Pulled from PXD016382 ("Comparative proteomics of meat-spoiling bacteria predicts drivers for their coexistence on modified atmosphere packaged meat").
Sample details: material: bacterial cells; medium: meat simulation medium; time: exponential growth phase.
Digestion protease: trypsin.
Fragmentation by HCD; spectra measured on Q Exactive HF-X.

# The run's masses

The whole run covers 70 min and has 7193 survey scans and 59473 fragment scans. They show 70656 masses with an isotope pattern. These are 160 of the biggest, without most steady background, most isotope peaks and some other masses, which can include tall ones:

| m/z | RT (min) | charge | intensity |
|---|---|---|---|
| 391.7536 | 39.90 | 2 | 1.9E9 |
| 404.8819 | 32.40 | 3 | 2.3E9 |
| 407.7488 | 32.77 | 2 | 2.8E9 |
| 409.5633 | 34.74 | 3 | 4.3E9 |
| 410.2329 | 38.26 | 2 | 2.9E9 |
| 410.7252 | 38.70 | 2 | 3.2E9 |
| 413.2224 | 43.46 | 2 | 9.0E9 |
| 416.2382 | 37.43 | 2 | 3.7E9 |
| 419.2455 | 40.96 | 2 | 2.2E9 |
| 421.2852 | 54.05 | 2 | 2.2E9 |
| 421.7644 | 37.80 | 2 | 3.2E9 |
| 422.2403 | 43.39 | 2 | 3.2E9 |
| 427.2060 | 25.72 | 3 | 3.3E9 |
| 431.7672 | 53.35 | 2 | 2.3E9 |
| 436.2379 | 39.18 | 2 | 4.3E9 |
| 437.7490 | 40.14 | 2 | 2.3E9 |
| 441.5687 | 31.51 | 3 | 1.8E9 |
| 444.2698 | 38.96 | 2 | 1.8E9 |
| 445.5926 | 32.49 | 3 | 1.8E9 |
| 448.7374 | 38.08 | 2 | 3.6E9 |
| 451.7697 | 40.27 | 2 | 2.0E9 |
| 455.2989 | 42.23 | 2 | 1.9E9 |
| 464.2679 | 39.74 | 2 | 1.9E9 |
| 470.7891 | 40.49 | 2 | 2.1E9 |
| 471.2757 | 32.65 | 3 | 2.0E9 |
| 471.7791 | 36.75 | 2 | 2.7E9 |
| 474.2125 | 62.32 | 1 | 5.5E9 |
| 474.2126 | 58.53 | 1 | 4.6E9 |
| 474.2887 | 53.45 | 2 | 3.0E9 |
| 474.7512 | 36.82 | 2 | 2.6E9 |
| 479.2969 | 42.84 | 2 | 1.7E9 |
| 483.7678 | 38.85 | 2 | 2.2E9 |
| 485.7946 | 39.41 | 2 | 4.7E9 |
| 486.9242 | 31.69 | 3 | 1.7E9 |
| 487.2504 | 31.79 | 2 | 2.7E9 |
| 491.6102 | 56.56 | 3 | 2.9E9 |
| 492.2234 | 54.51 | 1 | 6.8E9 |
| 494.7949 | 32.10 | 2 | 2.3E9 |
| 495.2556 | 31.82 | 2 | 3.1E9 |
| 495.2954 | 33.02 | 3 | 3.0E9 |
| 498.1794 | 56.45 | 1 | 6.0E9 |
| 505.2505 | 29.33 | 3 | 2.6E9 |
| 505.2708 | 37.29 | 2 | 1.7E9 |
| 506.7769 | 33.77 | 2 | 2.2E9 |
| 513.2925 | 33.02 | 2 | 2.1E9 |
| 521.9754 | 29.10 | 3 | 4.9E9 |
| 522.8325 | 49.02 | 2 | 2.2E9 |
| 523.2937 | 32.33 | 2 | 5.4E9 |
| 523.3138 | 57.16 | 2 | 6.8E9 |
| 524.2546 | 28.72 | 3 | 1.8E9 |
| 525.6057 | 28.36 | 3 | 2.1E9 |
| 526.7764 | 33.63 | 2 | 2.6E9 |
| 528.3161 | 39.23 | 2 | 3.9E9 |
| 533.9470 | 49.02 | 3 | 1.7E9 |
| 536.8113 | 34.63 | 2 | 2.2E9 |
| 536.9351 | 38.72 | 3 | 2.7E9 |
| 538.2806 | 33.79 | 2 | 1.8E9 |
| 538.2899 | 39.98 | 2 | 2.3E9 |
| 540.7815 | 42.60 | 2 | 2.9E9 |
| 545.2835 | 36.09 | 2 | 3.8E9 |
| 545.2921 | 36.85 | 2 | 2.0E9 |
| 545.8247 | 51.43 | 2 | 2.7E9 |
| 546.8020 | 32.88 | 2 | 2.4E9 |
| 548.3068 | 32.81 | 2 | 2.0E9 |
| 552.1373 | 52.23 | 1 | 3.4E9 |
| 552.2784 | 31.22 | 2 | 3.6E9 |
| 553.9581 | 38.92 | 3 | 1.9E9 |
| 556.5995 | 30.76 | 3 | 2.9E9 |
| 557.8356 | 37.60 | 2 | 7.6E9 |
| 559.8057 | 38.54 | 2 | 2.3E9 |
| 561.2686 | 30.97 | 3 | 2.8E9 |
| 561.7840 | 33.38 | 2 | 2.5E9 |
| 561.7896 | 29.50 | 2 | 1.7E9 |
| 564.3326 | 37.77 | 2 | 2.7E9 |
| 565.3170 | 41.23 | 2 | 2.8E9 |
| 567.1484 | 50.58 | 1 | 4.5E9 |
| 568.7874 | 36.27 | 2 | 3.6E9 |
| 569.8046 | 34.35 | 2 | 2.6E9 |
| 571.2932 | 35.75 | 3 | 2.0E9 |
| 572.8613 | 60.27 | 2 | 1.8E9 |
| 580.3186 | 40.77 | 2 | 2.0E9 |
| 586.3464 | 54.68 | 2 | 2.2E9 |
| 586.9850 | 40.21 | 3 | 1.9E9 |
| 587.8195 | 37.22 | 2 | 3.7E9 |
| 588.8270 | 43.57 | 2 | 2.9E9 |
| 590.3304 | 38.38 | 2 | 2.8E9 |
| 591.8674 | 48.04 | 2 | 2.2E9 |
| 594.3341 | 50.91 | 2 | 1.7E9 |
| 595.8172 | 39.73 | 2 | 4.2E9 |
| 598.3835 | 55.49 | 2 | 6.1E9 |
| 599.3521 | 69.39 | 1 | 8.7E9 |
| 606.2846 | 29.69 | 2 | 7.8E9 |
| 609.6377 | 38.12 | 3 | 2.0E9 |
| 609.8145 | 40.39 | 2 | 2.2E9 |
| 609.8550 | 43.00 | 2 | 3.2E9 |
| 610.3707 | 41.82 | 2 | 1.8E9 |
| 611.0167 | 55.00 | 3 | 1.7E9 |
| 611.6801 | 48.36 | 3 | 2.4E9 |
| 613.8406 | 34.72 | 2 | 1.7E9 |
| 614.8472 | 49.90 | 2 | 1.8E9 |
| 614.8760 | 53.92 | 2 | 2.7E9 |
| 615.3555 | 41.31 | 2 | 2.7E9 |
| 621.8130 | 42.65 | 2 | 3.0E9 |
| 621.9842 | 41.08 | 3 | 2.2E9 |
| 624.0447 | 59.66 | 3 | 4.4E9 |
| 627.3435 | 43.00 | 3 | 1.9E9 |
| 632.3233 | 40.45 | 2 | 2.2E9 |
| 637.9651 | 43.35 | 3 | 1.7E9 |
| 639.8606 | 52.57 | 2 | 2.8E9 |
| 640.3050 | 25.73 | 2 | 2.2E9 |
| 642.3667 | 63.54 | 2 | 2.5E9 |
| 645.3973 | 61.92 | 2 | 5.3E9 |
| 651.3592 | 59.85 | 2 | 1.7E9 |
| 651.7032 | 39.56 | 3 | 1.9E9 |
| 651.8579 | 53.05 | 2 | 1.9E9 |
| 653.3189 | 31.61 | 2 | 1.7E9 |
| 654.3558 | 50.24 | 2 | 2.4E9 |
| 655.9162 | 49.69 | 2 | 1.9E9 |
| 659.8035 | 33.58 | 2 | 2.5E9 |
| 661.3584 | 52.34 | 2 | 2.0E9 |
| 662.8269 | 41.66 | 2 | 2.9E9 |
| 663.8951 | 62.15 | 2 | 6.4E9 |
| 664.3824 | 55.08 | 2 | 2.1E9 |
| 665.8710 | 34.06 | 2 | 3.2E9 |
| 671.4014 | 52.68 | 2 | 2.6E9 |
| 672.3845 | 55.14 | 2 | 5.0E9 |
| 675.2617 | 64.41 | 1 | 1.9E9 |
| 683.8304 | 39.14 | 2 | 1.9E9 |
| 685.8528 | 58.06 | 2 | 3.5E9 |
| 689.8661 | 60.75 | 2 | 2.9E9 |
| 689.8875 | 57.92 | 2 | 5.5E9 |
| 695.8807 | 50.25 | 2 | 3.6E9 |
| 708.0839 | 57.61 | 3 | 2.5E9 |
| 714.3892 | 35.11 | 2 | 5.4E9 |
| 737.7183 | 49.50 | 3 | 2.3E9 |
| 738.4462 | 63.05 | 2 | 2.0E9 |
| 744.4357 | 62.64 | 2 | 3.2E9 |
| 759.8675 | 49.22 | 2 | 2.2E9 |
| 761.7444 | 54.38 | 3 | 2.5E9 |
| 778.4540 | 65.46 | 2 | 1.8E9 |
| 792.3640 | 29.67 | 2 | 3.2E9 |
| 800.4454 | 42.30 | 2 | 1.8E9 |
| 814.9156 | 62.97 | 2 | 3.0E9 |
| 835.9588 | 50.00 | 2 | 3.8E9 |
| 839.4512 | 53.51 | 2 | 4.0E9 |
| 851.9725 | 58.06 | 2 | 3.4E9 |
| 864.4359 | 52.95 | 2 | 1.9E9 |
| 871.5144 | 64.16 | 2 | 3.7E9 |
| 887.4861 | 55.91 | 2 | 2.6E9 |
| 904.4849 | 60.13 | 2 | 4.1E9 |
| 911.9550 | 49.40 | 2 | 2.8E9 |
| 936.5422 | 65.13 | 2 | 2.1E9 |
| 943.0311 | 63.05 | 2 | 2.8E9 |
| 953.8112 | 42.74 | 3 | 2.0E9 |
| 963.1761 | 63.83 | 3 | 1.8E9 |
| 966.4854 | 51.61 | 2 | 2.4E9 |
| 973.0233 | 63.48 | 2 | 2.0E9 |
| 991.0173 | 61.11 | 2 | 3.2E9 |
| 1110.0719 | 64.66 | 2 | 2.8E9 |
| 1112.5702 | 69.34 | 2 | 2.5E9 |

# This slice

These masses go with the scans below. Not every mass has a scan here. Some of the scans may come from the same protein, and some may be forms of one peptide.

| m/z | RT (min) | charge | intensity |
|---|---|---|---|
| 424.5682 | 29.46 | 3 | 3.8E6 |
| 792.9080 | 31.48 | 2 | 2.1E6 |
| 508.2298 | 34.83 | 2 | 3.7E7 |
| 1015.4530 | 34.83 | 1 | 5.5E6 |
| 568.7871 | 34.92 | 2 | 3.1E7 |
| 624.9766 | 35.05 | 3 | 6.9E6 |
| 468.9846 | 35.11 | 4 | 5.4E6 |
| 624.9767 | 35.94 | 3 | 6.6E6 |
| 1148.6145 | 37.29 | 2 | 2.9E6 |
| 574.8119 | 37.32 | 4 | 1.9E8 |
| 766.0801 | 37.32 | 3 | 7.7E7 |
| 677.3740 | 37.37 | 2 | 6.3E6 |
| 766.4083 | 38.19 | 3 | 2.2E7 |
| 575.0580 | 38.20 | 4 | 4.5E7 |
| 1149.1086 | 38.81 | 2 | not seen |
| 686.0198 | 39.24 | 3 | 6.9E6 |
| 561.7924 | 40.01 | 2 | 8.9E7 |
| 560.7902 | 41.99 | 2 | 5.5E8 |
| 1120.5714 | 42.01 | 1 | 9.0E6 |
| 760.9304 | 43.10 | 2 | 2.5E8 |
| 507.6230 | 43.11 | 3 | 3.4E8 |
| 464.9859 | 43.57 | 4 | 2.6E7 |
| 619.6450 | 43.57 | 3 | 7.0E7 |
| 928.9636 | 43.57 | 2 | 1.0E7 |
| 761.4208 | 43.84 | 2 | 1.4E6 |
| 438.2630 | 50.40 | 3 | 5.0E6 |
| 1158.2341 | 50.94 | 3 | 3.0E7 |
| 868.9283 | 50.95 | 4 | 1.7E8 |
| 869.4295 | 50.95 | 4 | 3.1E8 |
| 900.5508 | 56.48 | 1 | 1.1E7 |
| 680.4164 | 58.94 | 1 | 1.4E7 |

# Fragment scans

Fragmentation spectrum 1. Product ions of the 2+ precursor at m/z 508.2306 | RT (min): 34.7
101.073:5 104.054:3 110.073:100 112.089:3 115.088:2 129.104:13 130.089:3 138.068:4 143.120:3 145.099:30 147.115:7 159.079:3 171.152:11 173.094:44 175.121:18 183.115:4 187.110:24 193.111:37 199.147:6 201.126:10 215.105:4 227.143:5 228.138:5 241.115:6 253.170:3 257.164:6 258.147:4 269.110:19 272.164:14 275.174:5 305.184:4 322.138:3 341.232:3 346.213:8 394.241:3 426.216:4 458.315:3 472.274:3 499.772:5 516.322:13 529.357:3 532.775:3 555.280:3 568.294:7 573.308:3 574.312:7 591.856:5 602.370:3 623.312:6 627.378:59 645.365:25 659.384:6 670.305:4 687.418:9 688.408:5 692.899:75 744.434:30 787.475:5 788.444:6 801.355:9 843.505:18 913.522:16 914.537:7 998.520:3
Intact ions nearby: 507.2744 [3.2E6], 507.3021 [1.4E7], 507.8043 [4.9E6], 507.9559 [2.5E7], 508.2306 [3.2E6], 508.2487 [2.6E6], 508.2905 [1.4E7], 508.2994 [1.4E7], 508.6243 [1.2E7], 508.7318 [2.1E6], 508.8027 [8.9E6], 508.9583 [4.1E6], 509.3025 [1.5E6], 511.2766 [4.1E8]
Candidate: DVMDSYTGK
Probability: 90%
Source protein: Foldase protein PrsA (prsA, A0A2R7ZZU4)
Fragment matches:
- imm. M, 104.05
- y1-H2O, 129.10
- y1-NH3, 130.09
- y1, 147.12
- a2, 187.11
- b2, 215.11
- y3, 305.18
- y5, 555.28
- y6, 670.31
- y7, 801.36
Likely also present: TAVVEGLAQK (2+, m/z 508.30): b2 173.09, b3 272.16, y2 275.17, y3 346.21, y5 516.32, y6 645.37, y7 744.43, y8 843.51, y9 914.54

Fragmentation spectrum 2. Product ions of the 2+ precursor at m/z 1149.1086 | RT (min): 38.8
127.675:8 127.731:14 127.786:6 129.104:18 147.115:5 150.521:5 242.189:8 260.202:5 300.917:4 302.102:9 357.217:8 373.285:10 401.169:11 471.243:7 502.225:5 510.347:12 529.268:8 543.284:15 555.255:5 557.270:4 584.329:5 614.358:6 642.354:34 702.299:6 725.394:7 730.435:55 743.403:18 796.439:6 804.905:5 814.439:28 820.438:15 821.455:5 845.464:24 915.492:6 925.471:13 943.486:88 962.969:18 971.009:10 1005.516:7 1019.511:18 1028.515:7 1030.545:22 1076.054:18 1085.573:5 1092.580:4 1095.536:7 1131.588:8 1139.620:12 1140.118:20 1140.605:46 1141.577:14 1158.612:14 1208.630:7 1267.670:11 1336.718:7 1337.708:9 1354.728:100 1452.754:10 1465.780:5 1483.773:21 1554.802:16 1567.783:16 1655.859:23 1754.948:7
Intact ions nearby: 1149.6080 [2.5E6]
Candidate: LKDGEVTAEPVQGQN(deam)GYHIIK
Probability: 99%
Source protein: Foldase protein PrsA (prsA, A0A2R7ZZU4)
Fragment matches:
- y1-H2O, 129.10
- y1, 147.12
- b2, 242.19
- y2, 260.20
- int. DGE, 302.10
- b3, 357.22
- y3, 373.29
- int. DGEV, 401.17
- int. GYHI, 471.24
- y4, 510.35
- b5, 543.28
- a6, 614.36
- b6, 642.35
- b7-H2O, 725.39
- y6, 730.44
- b7, 743.40
- b8, 814.44
- y7, 845.46
- a9, 915.49
- b9-H2O, 925.47
- b9, 943.49
- b18++, 962.97
- y18++, 971.01
- b19++, 1019.51
- y19++, 1028.52
- y9, 1030.55
- b20++, 1076.05
- y10-NH3, 1141.58
- y10, 1158.61
- b12, 1267.67
- y12-NH3, 1337.71
- y12, 1354.73
- b14, 1452.75
- y13, 1483.77
- y14, 1554.80
- b15, 1567.78
- y15, 1655.86

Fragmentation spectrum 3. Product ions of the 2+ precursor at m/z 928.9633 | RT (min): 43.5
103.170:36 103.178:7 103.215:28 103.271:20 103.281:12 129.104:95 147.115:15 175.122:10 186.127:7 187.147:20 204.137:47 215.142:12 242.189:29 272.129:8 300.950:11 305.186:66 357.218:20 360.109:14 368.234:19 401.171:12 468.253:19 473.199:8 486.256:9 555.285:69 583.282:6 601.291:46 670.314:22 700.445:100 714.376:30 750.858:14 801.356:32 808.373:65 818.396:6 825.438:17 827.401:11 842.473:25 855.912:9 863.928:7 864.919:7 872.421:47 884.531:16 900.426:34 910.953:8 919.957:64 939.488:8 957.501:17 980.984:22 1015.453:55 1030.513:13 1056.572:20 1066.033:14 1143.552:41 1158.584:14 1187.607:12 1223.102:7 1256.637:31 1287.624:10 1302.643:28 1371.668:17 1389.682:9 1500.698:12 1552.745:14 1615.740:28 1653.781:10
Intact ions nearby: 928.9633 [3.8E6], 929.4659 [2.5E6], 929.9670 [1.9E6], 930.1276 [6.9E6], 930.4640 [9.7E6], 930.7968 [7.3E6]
Relative to scan 1, the neutral mass is about 841.47 Da heavier. Shared peaks include that scan's y1, y3, y5, y6 and y7. Shifted by that mass: that scan's b2 to 1056.57 (b9 here).
Candidate: IKDEDLKDVMDSYTGK
Probability: 99%
Source protein: Foldase protein PrsA (prsA, A0A2R7ZZU4)
Fragment matches:
- y1-H2O, 129.10
- y1, 147.12
- y2-H2O, 186.13
- y2, 204.14
- b2, 242.19
- y3, 305.19
- b3, 357.22
- int. DED, 360.11
- y4, 468.25
- y5, 555.29
- b5-H2O, 583.28
- b5, 601.29
- y6, 670.31
- b6, 714.38
- y13++, 750.86
- y7, 801.36
- y14++, 808.37
- b14-H2O++, 818.40
- b14++, 827.40
- b7, 842.47
- b15++, 855.91
- y15++, 872.42
- y8, 900.43
- p-H2O++, 919.96
- b8-H2O, 939.49
- b8, 957.50
- y9, 1015.45
- b9, 1056.57
- y10, 1143.55
- b10, 1187.61
- y11, 1256.64
- b11, 1302.64
- y12, 1371.67
- b12, 1389.68
- y13, 1500.70
- b13, 1552.75
- y14, 1615.74
- b14, 1653.78

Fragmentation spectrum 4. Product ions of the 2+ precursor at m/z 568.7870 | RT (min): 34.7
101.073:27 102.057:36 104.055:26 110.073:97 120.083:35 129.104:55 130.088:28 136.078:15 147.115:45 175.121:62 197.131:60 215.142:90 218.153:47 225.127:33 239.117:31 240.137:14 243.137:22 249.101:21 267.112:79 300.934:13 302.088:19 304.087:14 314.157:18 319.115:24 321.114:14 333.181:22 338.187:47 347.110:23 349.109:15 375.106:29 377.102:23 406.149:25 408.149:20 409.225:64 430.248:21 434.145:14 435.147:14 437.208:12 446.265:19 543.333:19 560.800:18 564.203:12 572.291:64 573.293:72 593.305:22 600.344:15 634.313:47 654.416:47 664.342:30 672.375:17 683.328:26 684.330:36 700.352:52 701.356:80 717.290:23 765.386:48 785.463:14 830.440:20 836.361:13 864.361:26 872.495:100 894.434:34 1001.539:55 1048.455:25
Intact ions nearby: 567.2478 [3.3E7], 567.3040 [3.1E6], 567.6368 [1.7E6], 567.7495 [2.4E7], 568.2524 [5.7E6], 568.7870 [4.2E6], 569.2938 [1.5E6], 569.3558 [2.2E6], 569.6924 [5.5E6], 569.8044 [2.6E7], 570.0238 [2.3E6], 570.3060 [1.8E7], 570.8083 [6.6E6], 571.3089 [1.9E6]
Candidate: ELETAM(ox)LDAK
Probability: 99%
Source protein: Foldase protein PrsA (prsA, A0A2R7ZZU4)
Fragment matches:
- a1, 102.06
- imm. M, 104.06
- y1-H2O, 129.10
- y1-NH3, 130.09
- y1, 147.12
- a2, 215.14
- y2, 218.15
- b2-H2O, 225.13
- b2, 243.14
- y3, 333.18
- y4, 446.27
- y5, 593.31
- y6-CH4SO, 600.34
- y6, 664.34
- y7, 765.39
- y8-CH4SO, 830.44
- y8, 894.43

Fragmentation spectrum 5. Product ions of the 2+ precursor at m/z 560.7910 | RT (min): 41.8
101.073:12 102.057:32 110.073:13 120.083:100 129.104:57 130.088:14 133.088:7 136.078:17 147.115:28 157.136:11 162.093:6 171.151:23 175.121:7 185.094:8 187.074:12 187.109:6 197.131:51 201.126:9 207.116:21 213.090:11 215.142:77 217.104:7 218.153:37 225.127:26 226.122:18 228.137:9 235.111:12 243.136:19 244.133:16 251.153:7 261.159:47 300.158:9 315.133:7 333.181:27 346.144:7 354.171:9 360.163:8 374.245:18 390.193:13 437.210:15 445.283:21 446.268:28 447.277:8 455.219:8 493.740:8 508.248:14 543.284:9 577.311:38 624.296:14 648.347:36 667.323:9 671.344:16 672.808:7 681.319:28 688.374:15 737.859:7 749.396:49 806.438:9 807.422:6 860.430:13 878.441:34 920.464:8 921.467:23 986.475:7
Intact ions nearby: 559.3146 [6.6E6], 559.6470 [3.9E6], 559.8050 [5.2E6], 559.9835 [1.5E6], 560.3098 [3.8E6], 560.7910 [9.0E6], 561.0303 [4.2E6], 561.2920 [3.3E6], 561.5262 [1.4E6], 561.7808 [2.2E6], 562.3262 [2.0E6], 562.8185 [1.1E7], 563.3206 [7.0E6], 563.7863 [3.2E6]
Relative to scan 4, the neutral mass is about 15.99 Da lighter. Shared peaks include scan 4's b2, y1, y2, y3 and y4. Moved by the same mass: that scan's y5 to 577.31, y6 to 648.35, y7 to 749.40, y8 to 878.44.
Candidate: ELETAMLDAK
Probability: 99%
Source protein: Foldase protein PrsA (prsA, A0A2R7ZZU4)
Fragment matches:
- a1, 102.06
- y1-H2O, 129.10
- y1-NH3, 130.09
- y1, 147.12
- y2-NH3, 201.13
- a2, 215.14
- y2, 218.15
- b2-H2O, 225.13
- b2, 243.14
- int. LDA, 300.16
- y3, 333.18
- b3-H2O, 354.17
- int. MLD, 360.16
- y4, 446.27
- b4-H2O, 455.22
- y5, 577.31
- y6, 648.35
- y7, 749.40
- y8-H2O, 860.43
- y8, 878.44

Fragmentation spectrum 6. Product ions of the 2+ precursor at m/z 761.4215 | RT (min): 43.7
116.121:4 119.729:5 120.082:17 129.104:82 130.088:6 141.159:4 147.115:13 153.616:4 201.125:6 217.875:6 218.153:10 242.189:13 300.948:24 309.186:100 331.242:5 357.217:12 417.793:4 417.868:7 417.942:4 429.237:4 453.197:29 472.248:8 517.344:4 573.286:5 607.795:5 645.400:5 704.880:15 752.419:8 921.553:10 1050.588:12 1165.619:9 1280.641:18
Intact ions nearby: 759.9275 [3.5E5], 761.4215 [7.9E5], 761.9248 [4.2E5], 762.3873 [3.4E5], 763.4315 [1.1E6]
Candidate: LKDN(deam)EYIQSVLAK
Probability: 99%
Source protein: Foldase protein PrsA (prsA, A0A2R7ZZU4)
Fragment matches:
- y1-H2O, 129.10
- y1-NH3, 130.09
- y1, 147.12
- y2-NH3, 201.13
- y2, 218.15
- b2, 242.19
- y3, 331.24
- b3, 357.22
- b4, 472.25
- y5, 517.34
- y6, 645.40
- y12++, 704.88
- p-H2O++, 752.42
- y8, 921.55
- y9, 1050.59
- y10, 1165.62
- y11, 1280.64

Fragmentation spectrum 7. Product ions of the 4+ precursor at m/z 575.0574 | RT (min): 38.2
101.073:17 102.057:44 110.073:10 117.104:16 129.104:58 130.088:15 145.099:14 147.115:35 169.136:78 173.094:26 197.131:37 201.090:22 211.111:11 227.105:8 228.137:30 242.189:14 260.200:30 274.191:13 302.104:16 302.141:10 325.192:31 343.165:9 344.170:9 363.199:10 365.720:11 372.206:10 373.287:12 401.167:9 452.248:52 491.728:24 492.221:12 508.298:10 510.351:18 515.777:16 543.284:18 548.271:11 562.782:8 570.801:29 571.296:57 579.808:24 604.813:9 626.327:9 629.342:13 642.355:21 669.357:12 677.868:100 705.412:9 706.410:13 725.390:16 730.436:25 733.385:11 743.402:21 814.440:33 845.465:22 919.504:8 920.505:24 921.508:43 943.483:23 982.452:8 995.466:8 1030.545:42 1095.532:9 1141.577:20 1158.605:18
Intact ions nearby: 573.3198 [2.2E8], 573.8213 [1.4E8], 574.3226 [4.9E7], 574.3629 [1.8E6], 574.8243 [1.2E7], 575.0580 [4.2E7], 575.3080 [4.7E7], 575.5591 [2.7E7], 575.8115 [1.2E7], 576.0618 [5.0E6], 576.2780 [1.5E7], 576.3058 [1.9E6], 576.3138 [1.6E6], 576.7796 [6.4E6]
The same neutral mass as scan 2, in a different charge state. The peaks in common include that scan's y1, y2, y3, y4, y6, y7, y9 and y10.
Candidate: LKDGEVTAEPVQGQN(deam)GYHIIK
Probability: 99%
Source protein: Foldase protein PrsA (prsA, A0A2R7ZZU4)
Fragment matches:
- imm. Q, 101.07
- imm. E, 102.06
- imm. H, 110.07
- y1-H2O, 129.10
- y1-NH3, 130.09
- int. TA-CO, 145.10
- y1, 147.12
- int. PV-CO, 169.14
- int. TA, 173.09
- int. PV, 197.13
- int. AE, 201.09
- int. EP, 227.11
- int. VQ, 228.14
- b2, 242.19
- y2, 260.20
- int. DGE, 302.10
- int. TAE, 302.14
- int. PVQ, 325.19
- b7-H2O++, 363.20
- y6++, 365.72
- b7++, 372.21
- y3, 373.29
- y12+++, 452.25
- y4, 510.35
- y9++, 515.78
- b5, 543.28
- p-NH3++++, 570.80
- y10-NH3++, 571.30
- y10++, 579.81
- y11++, 629.34
- b6, 642.36
- y12-NH3++, 669.36
- y12++, 677.87
- b7-H2O, 725.39
- y6, 730.44
- y13-H2O++, 733.39
- b7, 743.40
- b8, 814.44
- y7, 845.47
- b9, 943.48
- y9, 1030.55
- y10-NH3, 1141.58
- y10, 1158.61

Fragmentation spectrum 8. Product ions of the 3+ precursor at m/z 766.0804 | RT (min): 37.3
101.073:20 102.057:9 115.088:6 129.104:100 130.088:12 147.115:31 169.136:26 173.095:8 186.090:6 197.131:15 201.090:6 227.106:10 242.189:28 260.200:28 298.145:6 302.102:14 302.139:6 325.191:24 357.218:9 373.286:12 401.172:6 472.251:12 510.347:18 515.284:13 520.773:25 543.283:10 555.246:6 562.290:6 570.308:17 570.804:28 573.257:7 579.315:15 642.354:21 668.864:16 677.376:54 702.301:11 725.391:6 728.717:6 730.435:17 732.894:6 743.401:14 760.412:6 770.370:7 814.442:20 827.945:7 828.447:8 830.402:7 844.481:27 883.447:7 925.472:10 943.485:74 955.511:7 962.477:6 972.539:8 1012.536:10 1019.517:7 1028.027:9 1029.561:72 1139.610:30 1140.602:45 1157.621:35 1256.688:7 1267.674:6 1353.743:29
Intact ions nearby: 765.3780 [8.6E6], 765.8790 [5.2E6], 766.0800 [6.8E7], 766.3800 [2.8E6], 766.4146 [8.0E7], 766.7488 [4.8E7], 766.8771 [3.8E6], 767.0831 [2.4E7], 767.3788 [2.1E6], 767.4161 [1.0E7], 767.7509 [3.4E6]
Against scan 7, this peptide measures about 0.98 Da lighter. The peaks in common include scan 7's b7, b8, b9, y1, y2, y3, y4 and y6. Shifted by that mass, divided by the ion's charge: scan 7's y7 to 844.48, y9 to 1029.56, y9++ to 515.28, y10 to 1157.62, y10++ to 579.32.
Candidate: LKDGEVTAEPVQGQNGYHIIK
Probability: 99%
Source protein: Foldase protein PrsA (prsA, A0A2R7ZZU4)
Fragment matches:
- imm. Q, 101.07
- imm. E, 102.06
- y1-H2O, 129.10
- y1-NH3, 130.09
- y1, 147.12
- int. PV-CO, 169.14
- int. TA, 173.10
- int. QG, 186.09
- int. PV, 197.13
- int. AE, 201.09
- int. EP, 227.11
- b2, 242.19
- y2, 260.20
- int. AEP, 298.15
- int. DGE, 302.10
- int. TAE, 302.14
- int. PVQ, 325.19
- b3, 357.22
- y3, 373.29
- int. DGEV, 401.17
- b9++, 472.25
- y4, 510.35
- y9++, 515.28
- b10++, 520.77
- b5, 543.28
- b11++, 570.31
- y10-NH3++, 570.80
- y10++, 579.32
- b6, 642.35
- y12-NH3++, 668.86
- y12++, 677.38
- b7-H2O, 725.39
- y6, 730.44
- y13-H2O++, 732.89
- b7, 743.40
- b8, 814.44
- y15++, 827.95
- y15++ isotope, 828.45
- y7, 844.48
- b9-H2O, 925.47
- b9, 943.49
- y8-NH3, 955.51
- b18++, 962.48
- y8, 972.54
- y9-NH3, 1012.54
- y19-NH3++, 1019.52
- y19++, 1028.03
- y9, 1029.56
- b11, 1139.61
- y10-NH3, 1140.60
- y10, 1157.62
- y11, 1256.69
- b12, 1267.67
- y12, 1353.74

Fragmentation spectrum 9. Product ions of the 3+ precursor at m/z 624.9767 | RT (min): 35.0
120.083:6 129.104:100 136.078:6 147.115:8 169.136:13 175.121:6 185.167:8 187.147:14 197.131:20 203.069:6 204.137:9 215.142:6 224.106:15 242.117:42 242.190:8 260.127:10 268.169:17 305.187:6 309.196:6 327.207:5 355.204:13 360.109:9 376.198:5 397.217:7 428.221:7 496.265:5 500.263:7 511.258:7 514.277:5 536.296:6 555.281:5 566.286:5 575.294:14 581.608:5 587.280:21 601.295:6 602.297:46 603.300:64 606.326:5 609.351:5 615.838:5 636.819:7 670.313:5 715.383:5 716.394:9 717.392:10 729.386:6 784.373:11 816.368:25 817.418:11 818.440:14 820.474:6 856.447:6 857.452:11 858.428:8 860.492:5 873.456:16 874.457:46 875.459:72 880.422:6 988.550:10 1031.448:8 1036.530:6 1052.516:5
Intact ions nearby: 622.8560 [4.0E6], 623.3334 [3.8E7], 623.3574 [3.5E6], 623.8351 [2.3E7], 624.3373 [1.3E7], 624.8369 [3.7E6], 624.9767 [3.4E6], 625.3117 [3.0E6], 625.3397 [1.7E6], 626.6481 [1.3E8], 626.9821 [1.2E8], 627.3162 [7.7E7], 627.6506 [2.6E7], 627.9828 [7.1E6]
Against scan 3, this peptide measures about 16.00 Da heavier. Shared peaks include scan 3's b2, b5, y1, y2, y3, y5 and y6. Moved by the same mass, divided by the ion's charge: scan 3's y9 to 1031.45, y14++ to 816.37, y15++ to 880.42.
Candidate: IKDEDLKDVM(ox)DSYTGK
Probability: 99%
Source protein: Foldase protein PrsA (prsA, A0A2R7ZZU4)
Fragment matches:
- y1-H2O, 129.10
- imm. Y, 136.08
- y1, 147.12
- y2, 204.14
- b2, 242.19
- y3, 305.19
- y5, 555.28
- y15+++, 587.28
- b5, 601.30
- y11++, 636.82
- y6, 670.31
- y14-CH4SO++, 784.37
- y14++, 816.37
- y15++, 880.42
- y9, 1031.45

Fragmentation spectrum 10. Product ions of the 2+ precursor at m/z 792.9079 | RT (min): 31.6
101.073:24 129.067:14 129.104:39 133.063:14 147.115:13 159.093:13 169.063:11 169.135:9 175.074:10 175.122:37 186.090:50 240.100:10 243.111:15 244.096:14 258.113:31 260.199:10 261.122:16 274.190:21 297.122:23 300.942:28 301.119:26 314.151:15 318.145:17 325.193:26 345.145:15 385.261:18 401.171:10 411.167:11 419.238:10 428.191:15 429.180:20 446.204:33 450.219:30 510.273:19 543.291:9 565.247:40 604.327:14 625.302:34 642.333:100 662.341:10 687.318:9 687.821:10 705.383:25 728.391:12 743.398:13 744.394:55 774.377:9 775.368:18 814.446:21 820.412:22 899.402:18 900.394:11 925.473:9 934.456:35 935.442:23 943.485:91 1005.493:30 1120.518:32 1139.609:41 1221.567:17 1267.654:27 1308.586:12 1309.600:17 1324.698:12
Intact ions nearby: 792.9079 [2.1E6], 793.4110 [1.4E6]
Compared with scan 8, the neutral mass is about 711.42 Da lighter. Shared peaks include scan 8's b5, b7, b8, b9, b11 and b12. Moved by the same mass: that scan's y7 to 133.06 (y1 here), y8 to 261.12 (y2 here), y9 to 318.15 (y3 here), y10 to 446.20 (y4 here), y12 to 642.33 (y6 here).
Candidate: LKDGEVTAEPVQGQN
Probability: 98%
Source protein: Foldase protein PrsA (prsA, A0A2R7ZZU4)
Fragment matches:
- imm. Q, 101.07
- y1, 133.06
- y2-H2O, 243.11
- y2-NH3, 244.10
- y2, 261.12
- y3-NH3, 301.12
- int. QGQ, 314.15
- y3, 318.15
- int. PVQ, 325.19
- int. DGEV, 401.17
- y4-H2O, 428.19
- y4-NH3, 429.18
- y4, 446.20
- int. PVQGQ, 510.27
- b5, 543.29
- y6-NH3, 625.30
- y6, 642.33
- b7, 743.40
- b8, 814.45
- b9-H2O, 925.47
- b9, 943.49
- b11, 1139.61
- b12, 1267.65
- b13, 1324.70

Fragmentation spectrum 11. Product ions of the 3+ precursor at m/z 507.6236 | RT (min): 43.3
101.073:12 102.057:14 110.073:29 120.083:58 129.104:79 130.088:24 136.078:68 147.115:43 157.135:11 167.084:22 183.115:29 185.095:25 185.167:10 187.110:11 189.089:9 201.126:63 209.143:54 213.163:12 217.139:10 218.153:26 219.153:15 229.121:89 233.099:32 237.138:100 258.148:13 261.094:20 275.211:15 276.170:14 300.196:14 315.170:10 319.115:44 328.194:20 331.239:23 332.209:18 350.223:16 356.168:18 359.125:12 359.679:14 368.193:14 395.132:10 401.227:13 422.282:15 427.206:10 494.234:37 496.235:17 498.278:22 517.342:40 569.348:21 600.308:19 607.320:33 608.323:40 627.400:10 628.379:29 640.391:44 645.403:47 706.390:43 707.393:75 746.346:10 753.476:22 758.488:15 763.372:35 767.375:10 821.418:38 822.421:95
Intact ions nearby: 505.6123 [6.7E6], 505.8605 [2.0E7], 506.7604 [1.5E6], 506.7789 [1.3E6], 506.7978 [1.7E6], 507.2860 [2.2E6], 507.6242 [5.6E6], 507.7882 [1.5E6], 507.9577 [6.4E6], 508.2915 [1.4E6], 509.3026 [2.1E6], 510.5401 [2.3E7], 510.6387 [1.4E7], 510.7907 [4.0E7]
Against scan 6, the neutral mass is about 0.98 Da lighter. Recurring here: that scan's y1, y2, y3, y5 and y6.
Candidate: LKDNEYIQSVLAK
Probability: 99%
Source protein: Foldase protein PrsA (prsA, A0A2R7ZZU4)
Fragment matches:
- imm. Q, 101.07
- imm. E, 102.06
- y1-H2O, 129.10
- y1-NH3, 130.09
- imm. Y, 136.08
- y1, 147.12
- y2-NH3, 201.13
- y2, 218.15
- int. SVL, 300.20
- int. QSV, 315.17
- y3, 331.24
- int. DNE, 359.13
- y5, 517.34
- b5, 600.31
- y6-NH3, 628.38
- y6, 645.40
- b6-NH3, 746.35
- y7, 758.49
- b6, 763.37
Likely also present: EMIAFFKK (2+, m/z 507.29): b2 261.09, y2 275.21, y3 422.28, y4 569.35, y5 640.39, y6 753.48

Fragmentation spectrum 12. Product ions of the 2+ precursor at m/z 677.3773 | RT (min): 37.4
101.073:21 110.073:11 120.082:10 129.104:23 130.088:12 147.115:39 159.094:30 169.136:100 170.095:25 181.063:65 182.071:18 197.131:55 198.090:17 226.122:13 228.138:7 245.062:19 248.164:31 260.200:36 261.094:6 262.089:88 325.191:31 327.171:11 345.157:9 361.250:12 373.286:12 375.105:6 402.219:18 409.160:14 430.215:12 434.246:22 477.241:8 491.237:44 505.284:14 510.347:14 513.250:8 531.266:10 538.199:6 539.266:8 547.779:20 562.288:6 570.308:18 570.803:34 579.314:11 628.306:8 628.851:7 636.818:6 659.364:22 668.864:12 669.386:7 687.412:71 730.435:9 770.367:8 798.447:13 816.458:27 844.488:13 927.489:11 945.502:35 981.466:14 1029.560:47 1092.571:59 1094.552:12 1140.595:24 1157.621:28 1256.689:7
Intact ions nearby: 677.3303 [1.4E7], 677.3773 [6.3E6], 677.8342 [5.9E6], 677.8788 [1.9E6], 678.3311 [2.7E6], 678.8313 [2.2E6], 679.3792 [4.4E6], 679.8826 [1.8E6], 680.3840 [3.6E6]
Compared with scan 8, this peptide measures about 942.48 Da lighter. Recurring here: scan 8's y2, y3, y4, y6, y9, y10, y10++ and y11. Moved by the same mass, divided by the ion's charge: that scan's b11 to 197.13 (b2 here), b12 to 325.19 (b3 here), b18++ to 491.24 (b9++ here).
Candidate: PVQGQNGYHIIK
Probability: 99%
Source protein: Foldase protein PrsA (prsA, A0A2R7ZZU4)
Fragment matches:
- imm. Q, 101.07
- imm. H, 110.07
- y1-H2O, 129.10
- y1-NH3, 130.09
- y1, 147.12
- a2, 169.14
- b2, 197.13
- int. VQ, 228.14
- y2, 260.20
- b3, 325.19
- y3, 373.29
- b9++, 491.24
- y4, 510.35
- b10-NH3++, 539.27
- b10++, 547.78
- y10-NH3++, 570.80
- y10++, 579.31
- y11++, 628.85
- p-NH3++, 668.86
- y6, 730.44
- b9, 981.47
- y9, 1029.56
- b10, 1094.55
- y10-NH3, 1140.60
- y10, 1157.62
- y11, 1256.69

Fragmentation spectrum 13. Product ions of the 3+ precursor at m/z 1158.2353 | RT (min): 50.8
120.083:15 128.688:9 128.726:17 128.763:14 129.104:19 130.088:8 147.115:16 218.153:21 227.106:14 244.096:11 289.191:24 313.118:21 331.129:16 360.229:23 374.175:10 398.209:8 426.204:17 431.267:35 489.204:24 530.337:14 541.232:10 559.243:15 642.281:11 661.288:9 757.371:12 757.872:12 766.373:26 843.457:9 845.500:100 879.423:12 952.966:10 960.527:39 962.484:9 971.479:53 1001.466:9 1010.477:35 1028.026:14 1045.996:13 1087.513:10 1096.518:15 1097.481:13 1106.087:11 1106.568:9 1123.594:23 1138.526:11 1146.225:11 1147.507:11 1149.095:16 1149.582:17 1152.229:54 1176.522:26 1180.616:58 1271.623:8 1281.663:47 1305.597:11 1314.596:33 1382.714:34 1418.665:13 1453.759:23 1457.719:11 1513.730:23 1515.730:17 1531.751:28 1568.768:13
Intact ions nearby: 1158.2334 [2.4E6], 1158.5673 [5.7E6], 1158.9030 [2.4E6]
Candidate: ENSLDTGSKEDGGKLPEFDATTGYDPAFVAAAAK
Probability: 99%
Source protein: Foldase protein PrsA (prsA, A0A2R7ZZU4)
Fragment matches:
- imm. F, 120.08
- y1-H2O, 129.10
- y1-NH3, 130.09
- y1, 147.12
- y2, 218.15
- int. PE, 227.11
- b2, 244.10
- y3, 289.19
- b3-H2O, 313.12
- b3, 331.13
- y4, 360.23
- int. PEF, 374.18
- b4-H2O, 426.20
- y5, 431.27
- int. PEFD, 489.20
- y6, 530.34
- b5-H2O, 541.23
- b5, 559.24
- b6-H2O, 642.28
- int. PEFDAT, 661.29
- b15-H2O++, 757.37
- b15-H2O++ isotope, 757.87
- b15++, 766.37
- y9, 845.50
- b17++, 879.42
- b18++, 952.97
- y10, 960.53
- y19++, 971.48
- b19-H2O++, 1001.47
- b19++, 1010.48
- y20++, 1028.03
- b20++, 1046.00
- b21-H2O++, 1087.51
- b21++, 1096.52
- y11-NH3, 1106.57
- y11, 1123.59
- b22-NH3++, 1138.53
- y23++, 1149.10
- p-H2O+++, 1152.23
- b11, 1176.52
- y12, 1180.62
- y13, 1281.66
- b25-H2O++, 1305.60
- b25++, 1314.60
- y14, 1382.71
- b14, 1418.67
- y15, 1453.76
- y29++, 1457.72
- b15-H2O, 1513.73
- b15, 1531.75
- y16, 1568.77

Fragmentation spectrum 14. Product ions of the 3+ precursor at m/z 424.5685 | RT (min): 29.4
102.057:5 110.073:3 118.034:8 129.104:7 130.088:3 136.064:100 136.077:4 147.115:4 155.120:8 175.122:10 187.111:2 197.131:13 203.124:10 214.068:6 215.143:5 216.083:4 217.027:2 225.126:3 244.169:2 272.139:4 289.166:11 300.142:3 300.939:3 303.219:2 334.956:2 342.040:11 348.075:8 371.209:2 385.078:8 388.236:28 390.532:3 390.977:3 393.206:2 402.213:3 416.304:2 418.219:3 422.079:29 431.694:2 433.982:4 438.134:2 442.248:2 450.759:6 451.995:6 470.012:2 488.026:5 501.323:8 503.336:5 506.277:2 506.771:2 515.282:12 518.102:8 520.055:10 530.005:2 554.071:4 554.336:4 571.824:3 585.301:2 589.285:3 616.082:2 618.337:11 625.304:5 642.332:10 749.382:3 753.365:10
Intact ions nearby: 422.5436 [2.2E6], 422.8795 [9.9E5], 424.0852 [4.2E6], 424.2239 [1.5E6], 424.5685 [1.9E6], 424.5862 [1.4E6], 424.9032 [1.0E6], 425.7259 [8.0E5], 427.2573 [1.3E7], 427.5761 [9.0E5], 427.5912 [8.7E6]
Candidate: ELERDQIVNR
Probability: 99%
Source protein: Transcriptional regulator (CKN69_07880, A0A2R7ZZI6)
Fragment matches:
- a1, 102.06
- y1, 175.12
- a2, 215.14
- b2-H2O, 225.13
- y2-NH3, 272.14
- y2, 289.17
- y3-NH3, 371.21
- y3, 388.24
- y7-NH3++, 442.25
- y7++, 450.76
- y4, 501.32
- y8-H2O++, 506.28
- y8-NH3++, 506.77
- y8++, 515.28
- y9++, 571.82
- b5-H2O, 625.30
- b6-H2O, 753.37

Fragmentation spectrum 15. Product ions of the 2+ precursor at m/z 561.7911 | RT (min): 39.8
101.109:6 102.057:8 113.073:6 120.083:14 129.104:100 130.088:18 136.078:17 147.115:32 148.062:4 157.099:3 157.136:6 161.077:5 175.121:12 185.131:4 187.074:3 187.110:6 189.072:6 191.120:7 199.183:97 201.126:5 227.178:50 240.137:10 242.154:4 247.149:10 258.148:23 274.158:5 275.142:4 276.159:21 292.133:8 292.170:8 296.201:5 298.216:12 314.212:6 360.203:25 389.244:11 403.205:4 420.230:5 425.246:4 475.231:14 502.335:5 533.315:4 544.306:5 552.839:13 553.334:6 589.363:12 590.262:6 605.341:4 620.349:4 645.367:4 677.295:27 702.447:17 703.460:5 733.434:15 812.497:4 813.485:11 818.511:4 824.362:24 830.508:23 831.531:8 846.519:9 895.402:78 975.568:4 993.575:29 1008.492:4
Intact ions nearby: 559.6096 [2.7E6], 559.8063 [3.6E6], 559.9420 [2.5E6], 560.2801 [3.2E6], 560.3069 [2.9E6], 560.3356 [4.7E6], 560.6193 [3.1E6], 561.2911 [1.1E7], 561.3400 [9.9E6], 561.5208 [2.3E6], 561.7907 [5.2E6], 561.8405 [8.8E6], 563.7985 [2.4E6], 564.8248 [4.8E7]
Candidate: not identified

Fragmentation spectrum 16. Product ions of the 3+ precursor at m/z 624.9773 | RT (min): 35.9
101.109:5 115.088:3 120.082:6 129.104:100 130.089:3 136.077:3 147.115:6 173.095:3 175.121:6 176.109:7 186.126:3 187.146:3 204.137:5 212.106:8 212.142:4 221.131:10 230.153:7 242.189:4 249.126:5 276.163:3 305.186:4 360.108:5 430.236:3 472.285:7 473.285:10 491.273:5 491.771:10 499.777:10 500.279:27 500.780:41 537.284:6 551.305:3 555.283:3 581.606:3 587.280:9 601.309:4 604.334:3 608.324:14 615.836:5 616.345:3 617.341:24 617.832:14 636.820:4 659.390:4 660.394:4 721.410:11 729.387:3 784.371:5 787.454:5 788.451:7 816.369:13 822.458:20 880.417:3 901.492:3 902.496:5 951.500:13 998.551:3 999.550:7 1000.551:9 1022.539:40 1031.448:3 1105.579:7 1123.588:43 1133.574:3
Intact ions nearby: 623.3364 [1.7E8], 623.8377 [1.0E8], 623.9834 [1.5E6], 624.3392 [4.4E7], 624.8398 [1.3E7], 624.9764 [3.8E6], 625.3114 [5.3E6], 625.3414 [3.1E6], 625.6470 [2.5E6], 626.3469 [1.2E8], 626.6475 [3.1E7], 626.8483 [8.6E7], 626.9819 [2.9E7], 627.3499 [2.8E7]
The same precursor as scan 9. Recurring here: scan 9's y2, y3, y5, y9, y11++, y14++, y15++ and y15+++.
Candidate: IKDEDLKDVM(ox)DSYTGK
Probability: 90%
Source protein: Foldase protein PrsA (prsA, A0A2R7ZZU4)
Fragment matches:
- imm. K, 101.11
- y1-H2O, 129.10
- y1-NH3, 130.09
- imm. Y, 136.08
- y1, 147.12
- y2-H2O, 186.13
- y2, 204.14
- b2, 242.19
- y3, 305.19
- y5, 555.28
- y15+++, 587.28
- y11++, 636.82
- y14-CH4SO++, 784.37
- y14++, 816.37
- y15++, 880.42
- y9, 1031.45

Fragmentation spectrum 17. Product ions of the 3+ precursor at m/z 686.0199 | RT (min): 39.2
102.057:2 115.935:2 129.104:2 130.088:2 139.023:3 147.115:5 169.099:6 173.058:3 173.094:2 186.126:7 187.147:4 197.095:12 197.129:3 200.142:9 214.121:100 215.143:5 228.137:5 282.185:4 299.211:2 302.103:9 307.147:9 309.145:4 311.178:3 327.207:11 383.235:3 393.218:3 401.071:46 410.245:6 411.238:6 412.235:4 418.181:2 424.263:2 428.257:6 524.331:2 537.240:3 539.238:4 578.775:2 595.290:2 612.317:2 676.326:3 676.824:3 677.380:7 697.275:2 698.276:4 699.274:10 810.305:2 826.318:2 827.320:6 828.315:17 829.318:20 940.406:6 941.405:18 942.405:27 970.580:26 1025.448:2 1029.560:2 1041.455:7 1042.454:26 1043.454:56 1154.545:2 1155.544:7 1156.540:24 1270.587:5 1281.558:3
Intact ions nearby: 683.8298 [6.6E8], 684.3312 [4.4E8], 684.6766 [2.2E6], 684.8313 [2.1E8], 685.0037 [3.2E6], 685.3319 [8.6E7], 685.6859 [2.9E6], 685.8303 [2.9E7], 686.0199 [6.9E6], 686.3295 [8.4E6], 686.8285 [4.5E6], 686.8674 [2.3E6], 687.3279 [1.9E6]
Candidate: DGEVTAEPVQGQNGYHIIK as its M+1 isotope
Probability: 55%
Also possible: other (confidence 45%)
Source protein: Foldase protein PrsA (prsA, A0A2R7ZZU4), if the peptide is right
Fragment matches:
- imm. E, 102.06
- y1-H2O, 129.10
- y1-NH3, 130.09
- y1, 147.12
- b2, 173.06
- y3++, 187.15
- b3, 302.10
- y12++, 677.38
- y9, 1029.56

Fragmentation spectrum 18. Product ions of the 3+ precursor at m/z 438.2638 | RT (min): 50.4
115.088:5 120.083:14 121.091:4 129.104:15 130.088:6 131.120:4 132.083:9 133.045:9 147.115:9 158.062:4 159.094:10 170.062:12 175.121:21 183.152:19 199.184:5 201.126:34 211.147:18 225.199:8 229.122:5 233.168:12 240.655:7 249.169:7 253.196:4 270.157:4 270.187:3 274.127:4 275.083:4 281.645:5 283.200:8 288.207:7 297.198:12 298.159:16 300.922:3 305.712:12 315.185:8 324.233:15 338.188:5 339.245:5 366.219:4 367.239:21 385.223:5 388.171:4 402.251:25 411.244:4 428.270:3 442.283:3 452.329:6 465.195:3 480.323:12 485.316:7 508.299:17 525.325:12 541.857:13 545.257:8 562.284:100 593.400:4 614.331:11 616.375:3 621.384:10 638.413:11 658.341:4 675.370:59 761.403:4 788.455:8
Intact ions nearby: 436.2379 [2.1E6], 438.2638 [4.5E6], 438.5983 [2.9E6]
Candidate: WKPIILC(cam)NLR
Probability: 99%
Source protein: Transcriptional regulator (CKN69_07880, A0A2R7ZZI6)
Fragment matches:
- imm. C(cam), 133.05
- imm. W, 159.09
- y1, 175.12
- int. PI-CO, 183.15
- int. PI, 211.15
- int. LC(cam), 274.13
- int. C(cam)N, 275.08
- y4++, 281.65
- y2, 288.21
- b2-NH3, 298.16
- b2, 315.19
- int. PII, 324.23
- y5++, 338.19
- int. KPI, 339.25
- y3-NH3, 385.22
- int. LC(cam)N, 388.17
- y3, 402.25
- int. KPII, 452.33
- b4-NH3, 508.30
- b4, 525.33
- y4-NH3, 545.26
- y4, 562.28
- b5-NH3, 621.38
- b5, 638.41
- y5-NH3, 658.34
- y5, 675.37
- y6, 788.46

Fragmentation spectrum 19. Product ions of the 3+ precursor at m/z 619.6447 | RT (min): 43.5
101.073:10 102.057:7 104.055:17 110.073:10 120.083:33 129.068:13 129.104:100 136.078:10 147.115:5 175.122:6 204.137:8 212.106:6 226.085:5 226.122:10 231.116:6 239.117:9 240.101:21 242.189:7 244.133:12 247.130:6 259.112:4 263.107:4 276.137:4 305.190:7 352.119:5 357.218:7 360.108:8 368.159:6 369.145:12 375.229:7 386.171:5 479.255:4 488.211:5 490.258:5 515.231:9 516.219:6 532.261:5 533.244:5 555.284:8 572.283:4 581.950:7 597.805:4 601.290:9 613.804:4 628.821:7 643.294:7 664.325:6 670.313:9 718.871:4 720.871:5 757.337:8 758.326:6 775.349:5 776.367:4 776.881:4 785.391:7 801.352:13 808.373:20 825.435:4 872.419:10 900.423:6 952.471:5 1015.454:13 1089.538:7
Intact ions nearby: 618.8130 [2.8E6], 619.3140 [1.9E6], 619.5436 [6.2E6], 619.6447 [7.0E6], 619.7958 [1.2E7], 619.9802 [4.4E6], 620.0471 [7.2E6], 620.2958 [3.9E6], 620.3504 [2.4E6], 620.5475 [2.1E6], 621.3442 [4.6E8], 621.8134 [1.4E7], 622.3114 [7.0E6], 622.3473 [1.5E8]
The same neutral mass as scan 3, in a different charge state and at about the same time. Recurring here: that scan's y2, y5, y6, y7, y8, y9, y14++ and y15++.
Candidate: IKDEDLKDVMDSYTGK
Probability: 99%
Source protein: Foldase protein PrsA (prsA, A0A2R7ZZU4)
Fragment matches:
- imm. E, 102.06
- imm. M, 104.06
- y1-H2O, 129.10
- imm. Y, 136.08
- y1, 147.12
- y2, 204.14
- b2, 242.19
- b3, 357.22
- int. DED, 360.11
- b8++, 479.26
- y5, 555.28
- y10++, 572.28
- y15+++, 581.95
- b5, 601.29
- y11++, 628.82
- y6, 670.31
- b13++, 776.88
- y7, 801.35
- y14++, 808.37
- y15++, 872.42
- y8, 900.42
- y9, 1015.45
Likely also present: QQEFQNMELTHHYGEIDKLD (4+, m/z 619.55): y2 247.13, y3 375.23, b3 386.17, y4 490.26, b4 533.24, b6 775.35, y8 952.47, y9 1089.54

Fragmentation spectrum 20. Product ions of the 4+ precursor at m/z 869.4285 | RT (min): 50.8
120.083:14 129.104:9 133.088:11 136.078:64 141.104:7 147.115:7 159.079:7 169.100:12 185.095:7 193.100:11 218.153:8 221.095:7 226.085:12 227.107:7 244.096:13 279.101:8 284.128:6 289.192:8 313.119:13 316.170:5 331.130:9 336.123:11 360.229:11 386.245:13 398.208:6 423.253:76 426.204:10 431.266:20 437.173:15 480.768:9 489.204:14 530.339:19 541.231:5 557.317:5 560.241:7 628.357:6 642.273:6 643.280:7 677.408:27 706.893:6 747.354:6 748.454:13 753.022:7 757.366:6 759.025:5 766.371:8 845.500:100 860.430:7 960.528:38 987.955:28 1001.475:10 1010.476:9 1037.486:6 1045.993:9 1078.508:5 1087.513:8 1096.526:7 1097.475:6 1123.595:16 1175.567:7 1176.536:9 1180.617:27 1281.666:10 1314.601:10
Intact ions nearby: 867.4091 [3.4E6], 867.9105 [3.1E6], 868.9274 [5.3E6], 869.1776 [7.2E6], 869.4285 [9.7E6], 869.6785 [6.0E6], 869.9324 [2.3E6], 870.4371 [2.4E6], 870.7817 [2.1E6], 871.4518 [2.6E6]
Candidate: ENSLDTGSKEDGGKLPEFDATTGYDPAFVAAAAK as its M+2 isotope
Probability: 99%
Source protein: Foldase protein PrsA (prsA, A0A2R7ZZU4)
Fragment matches:
- imm. F, 120.08
- y1-H2O, 129.10
- imm. Y, 136.08
- int. PA-CO, 141.10
- y1, 147.12
- int. TG, 159.08
- int. PA, 169.10
- int. GY-CO, 193.10
- y2, 218.15
- int. GY, 221.10
- b2-H2O, 226.09
- int. PE, 227.11
- b2, 244.10
- int. YD, 279.10
- int. DPA, 284.13
- y3, 289.19
- b3-H2O, 313.12
- int. PAF, 316.17
- b3, 331.13
- int. GYD, 336.12
- y4, 360.23
- y9++, 423.25
- b4-H2O, 426.20
- y5, 431.27
- int. TGYD, 437.17
- y10++, 480.77
- int. PEFD, 489.20
- y6, 530.34
- b5-H2O, 541.23
- int. PAFVAA, 557.32
- int. PEFDA, 560.24
- y7, 677.41
- b15-H2O++, 757.37
- b15++, 766.37
- y9, 845.50
- y10, 960.53
- b19-H2O++, 1001.48
- b19++, 1010.48
- b20-NH3++, 1037.49
- b20++, 1045.99
- b21-H2O++, 1087.51
- b21++, 1096.53
- y11, 1123.60
- y12, 1180.62
- y13, 1281.67
- b25++, 1314.60

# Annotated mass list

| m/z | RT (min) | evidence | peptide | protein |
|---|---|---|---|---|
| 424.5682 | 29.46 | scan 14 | ELERDQIVNR | Transcriptional regulator (A0A2R7ZZI6) |
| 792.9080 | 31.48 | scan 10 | LKDGEVTAEPVQGQN | prsA |
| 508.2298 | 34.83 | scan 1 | DVMDSYTGK | prsA |
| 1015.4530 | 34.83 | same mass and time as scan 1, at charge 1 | DVMDSYTGK | prsA |
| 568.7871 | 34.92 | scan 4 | ELETAM(ox)LDAK | prsA |
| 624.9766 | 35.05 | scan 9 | IKDEDLKDVM(ox)DSYTGK | prsA |
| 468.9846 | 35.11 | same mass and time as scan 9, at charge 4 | IKDEDLKDVM(ox)DSYTGK | prsA |
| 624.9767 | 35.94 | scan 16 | IKDEDLKDVM(ox)DSYTGK | prsA |
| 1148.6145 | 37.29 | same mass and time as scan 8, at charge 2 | LKDGEVTAEPVQGQNGYHIIK | prsA |
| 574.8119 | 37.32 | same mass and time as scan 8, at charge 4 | LKDGEVTAEPVQGQNGYHIIK | prsA |
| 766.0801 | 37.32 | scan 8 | LKDGEVTAEPVQGQNGYHIIK | prsA |
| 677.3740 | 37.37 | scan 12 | PVQGQNGYHIIK | prsA |
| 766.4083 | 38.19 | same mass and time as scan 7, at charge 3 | LKDGEVTAEPVQGQN(deam)GYHIIK | prsA |
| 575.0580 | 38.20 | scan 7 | LKDGEVTAEPVQGQN(deam)GYHIIK | prsA |
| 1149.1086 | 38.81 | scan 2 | LKDGEVTAEPVQGQN(deam)GYHIIK | prsA |
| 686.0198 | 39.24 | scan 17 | DGEVTAEPVQGQNGYHIIK as its M+1 isotope (uncertain) | prsA, if the peptide is right |
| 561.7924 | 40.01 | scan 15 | no label | - |
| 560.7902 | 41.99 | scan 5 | ELETAMLDAK | prsA |
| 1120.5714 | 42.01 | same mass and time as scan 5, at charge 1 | ELETAMLDAK | prsA |
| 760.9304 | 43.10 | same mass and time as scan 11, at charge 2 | LKDNEYIQSVLAK | prsA |
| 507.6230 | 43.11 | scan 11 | LKDNEYIQSVLAK | prsA |
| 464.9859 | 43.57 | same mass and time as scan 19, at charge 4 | IKDEDLKDVMDSYTGK | prsA |
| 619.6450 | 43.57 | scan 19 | IKDEDLKDVMDSYTGK | prsA |
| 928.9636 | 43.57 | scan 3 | IKDEDLKDVMDSYTGK | prsA |
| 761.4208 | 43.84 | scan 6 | LKDN(deam)EYIQSVLAK | prsA |
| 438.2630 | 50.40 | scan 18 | WKPIILC(cam)NLR | Transcriptional regulator (A0A2R7ZZI6) |
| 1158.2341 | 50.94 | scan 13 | ENSLDTGSKEDGGKLPEFDATTGYDPAFVAAAAK | prsA |
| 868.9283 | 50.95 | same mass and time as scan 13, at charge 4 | ENSLDTGSKEDGGKLPEFDATTGYDPAFVAAAAK | prsA |
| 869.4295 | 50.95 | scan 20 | ENSLDTGSKEDGGKLPEFDATTGYDPAFVAAAAK as its M+2 isotope | prsA |
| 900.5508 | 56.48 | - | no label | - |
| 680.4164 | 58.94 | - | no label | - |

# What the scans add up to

- Scans 1, 2, 3, 4, 5, 6, 7, 8, 9, 10, 11, 12, 13, 16, 19 and 20: 8 peptides of Foldase protein PrsA (prsA, A0A2R7ZZU4). These scans cover residues 170-224, 240-262 and 271-286 of its 307 residues. Scan 17 may belong here too.
- Scans 14 and 18: 2 peptides of Transcriptional regulator (CKN69_07880, A0A2R7ZZI6). These scans cover residues 22-31 and 58-67 of its 125 residues.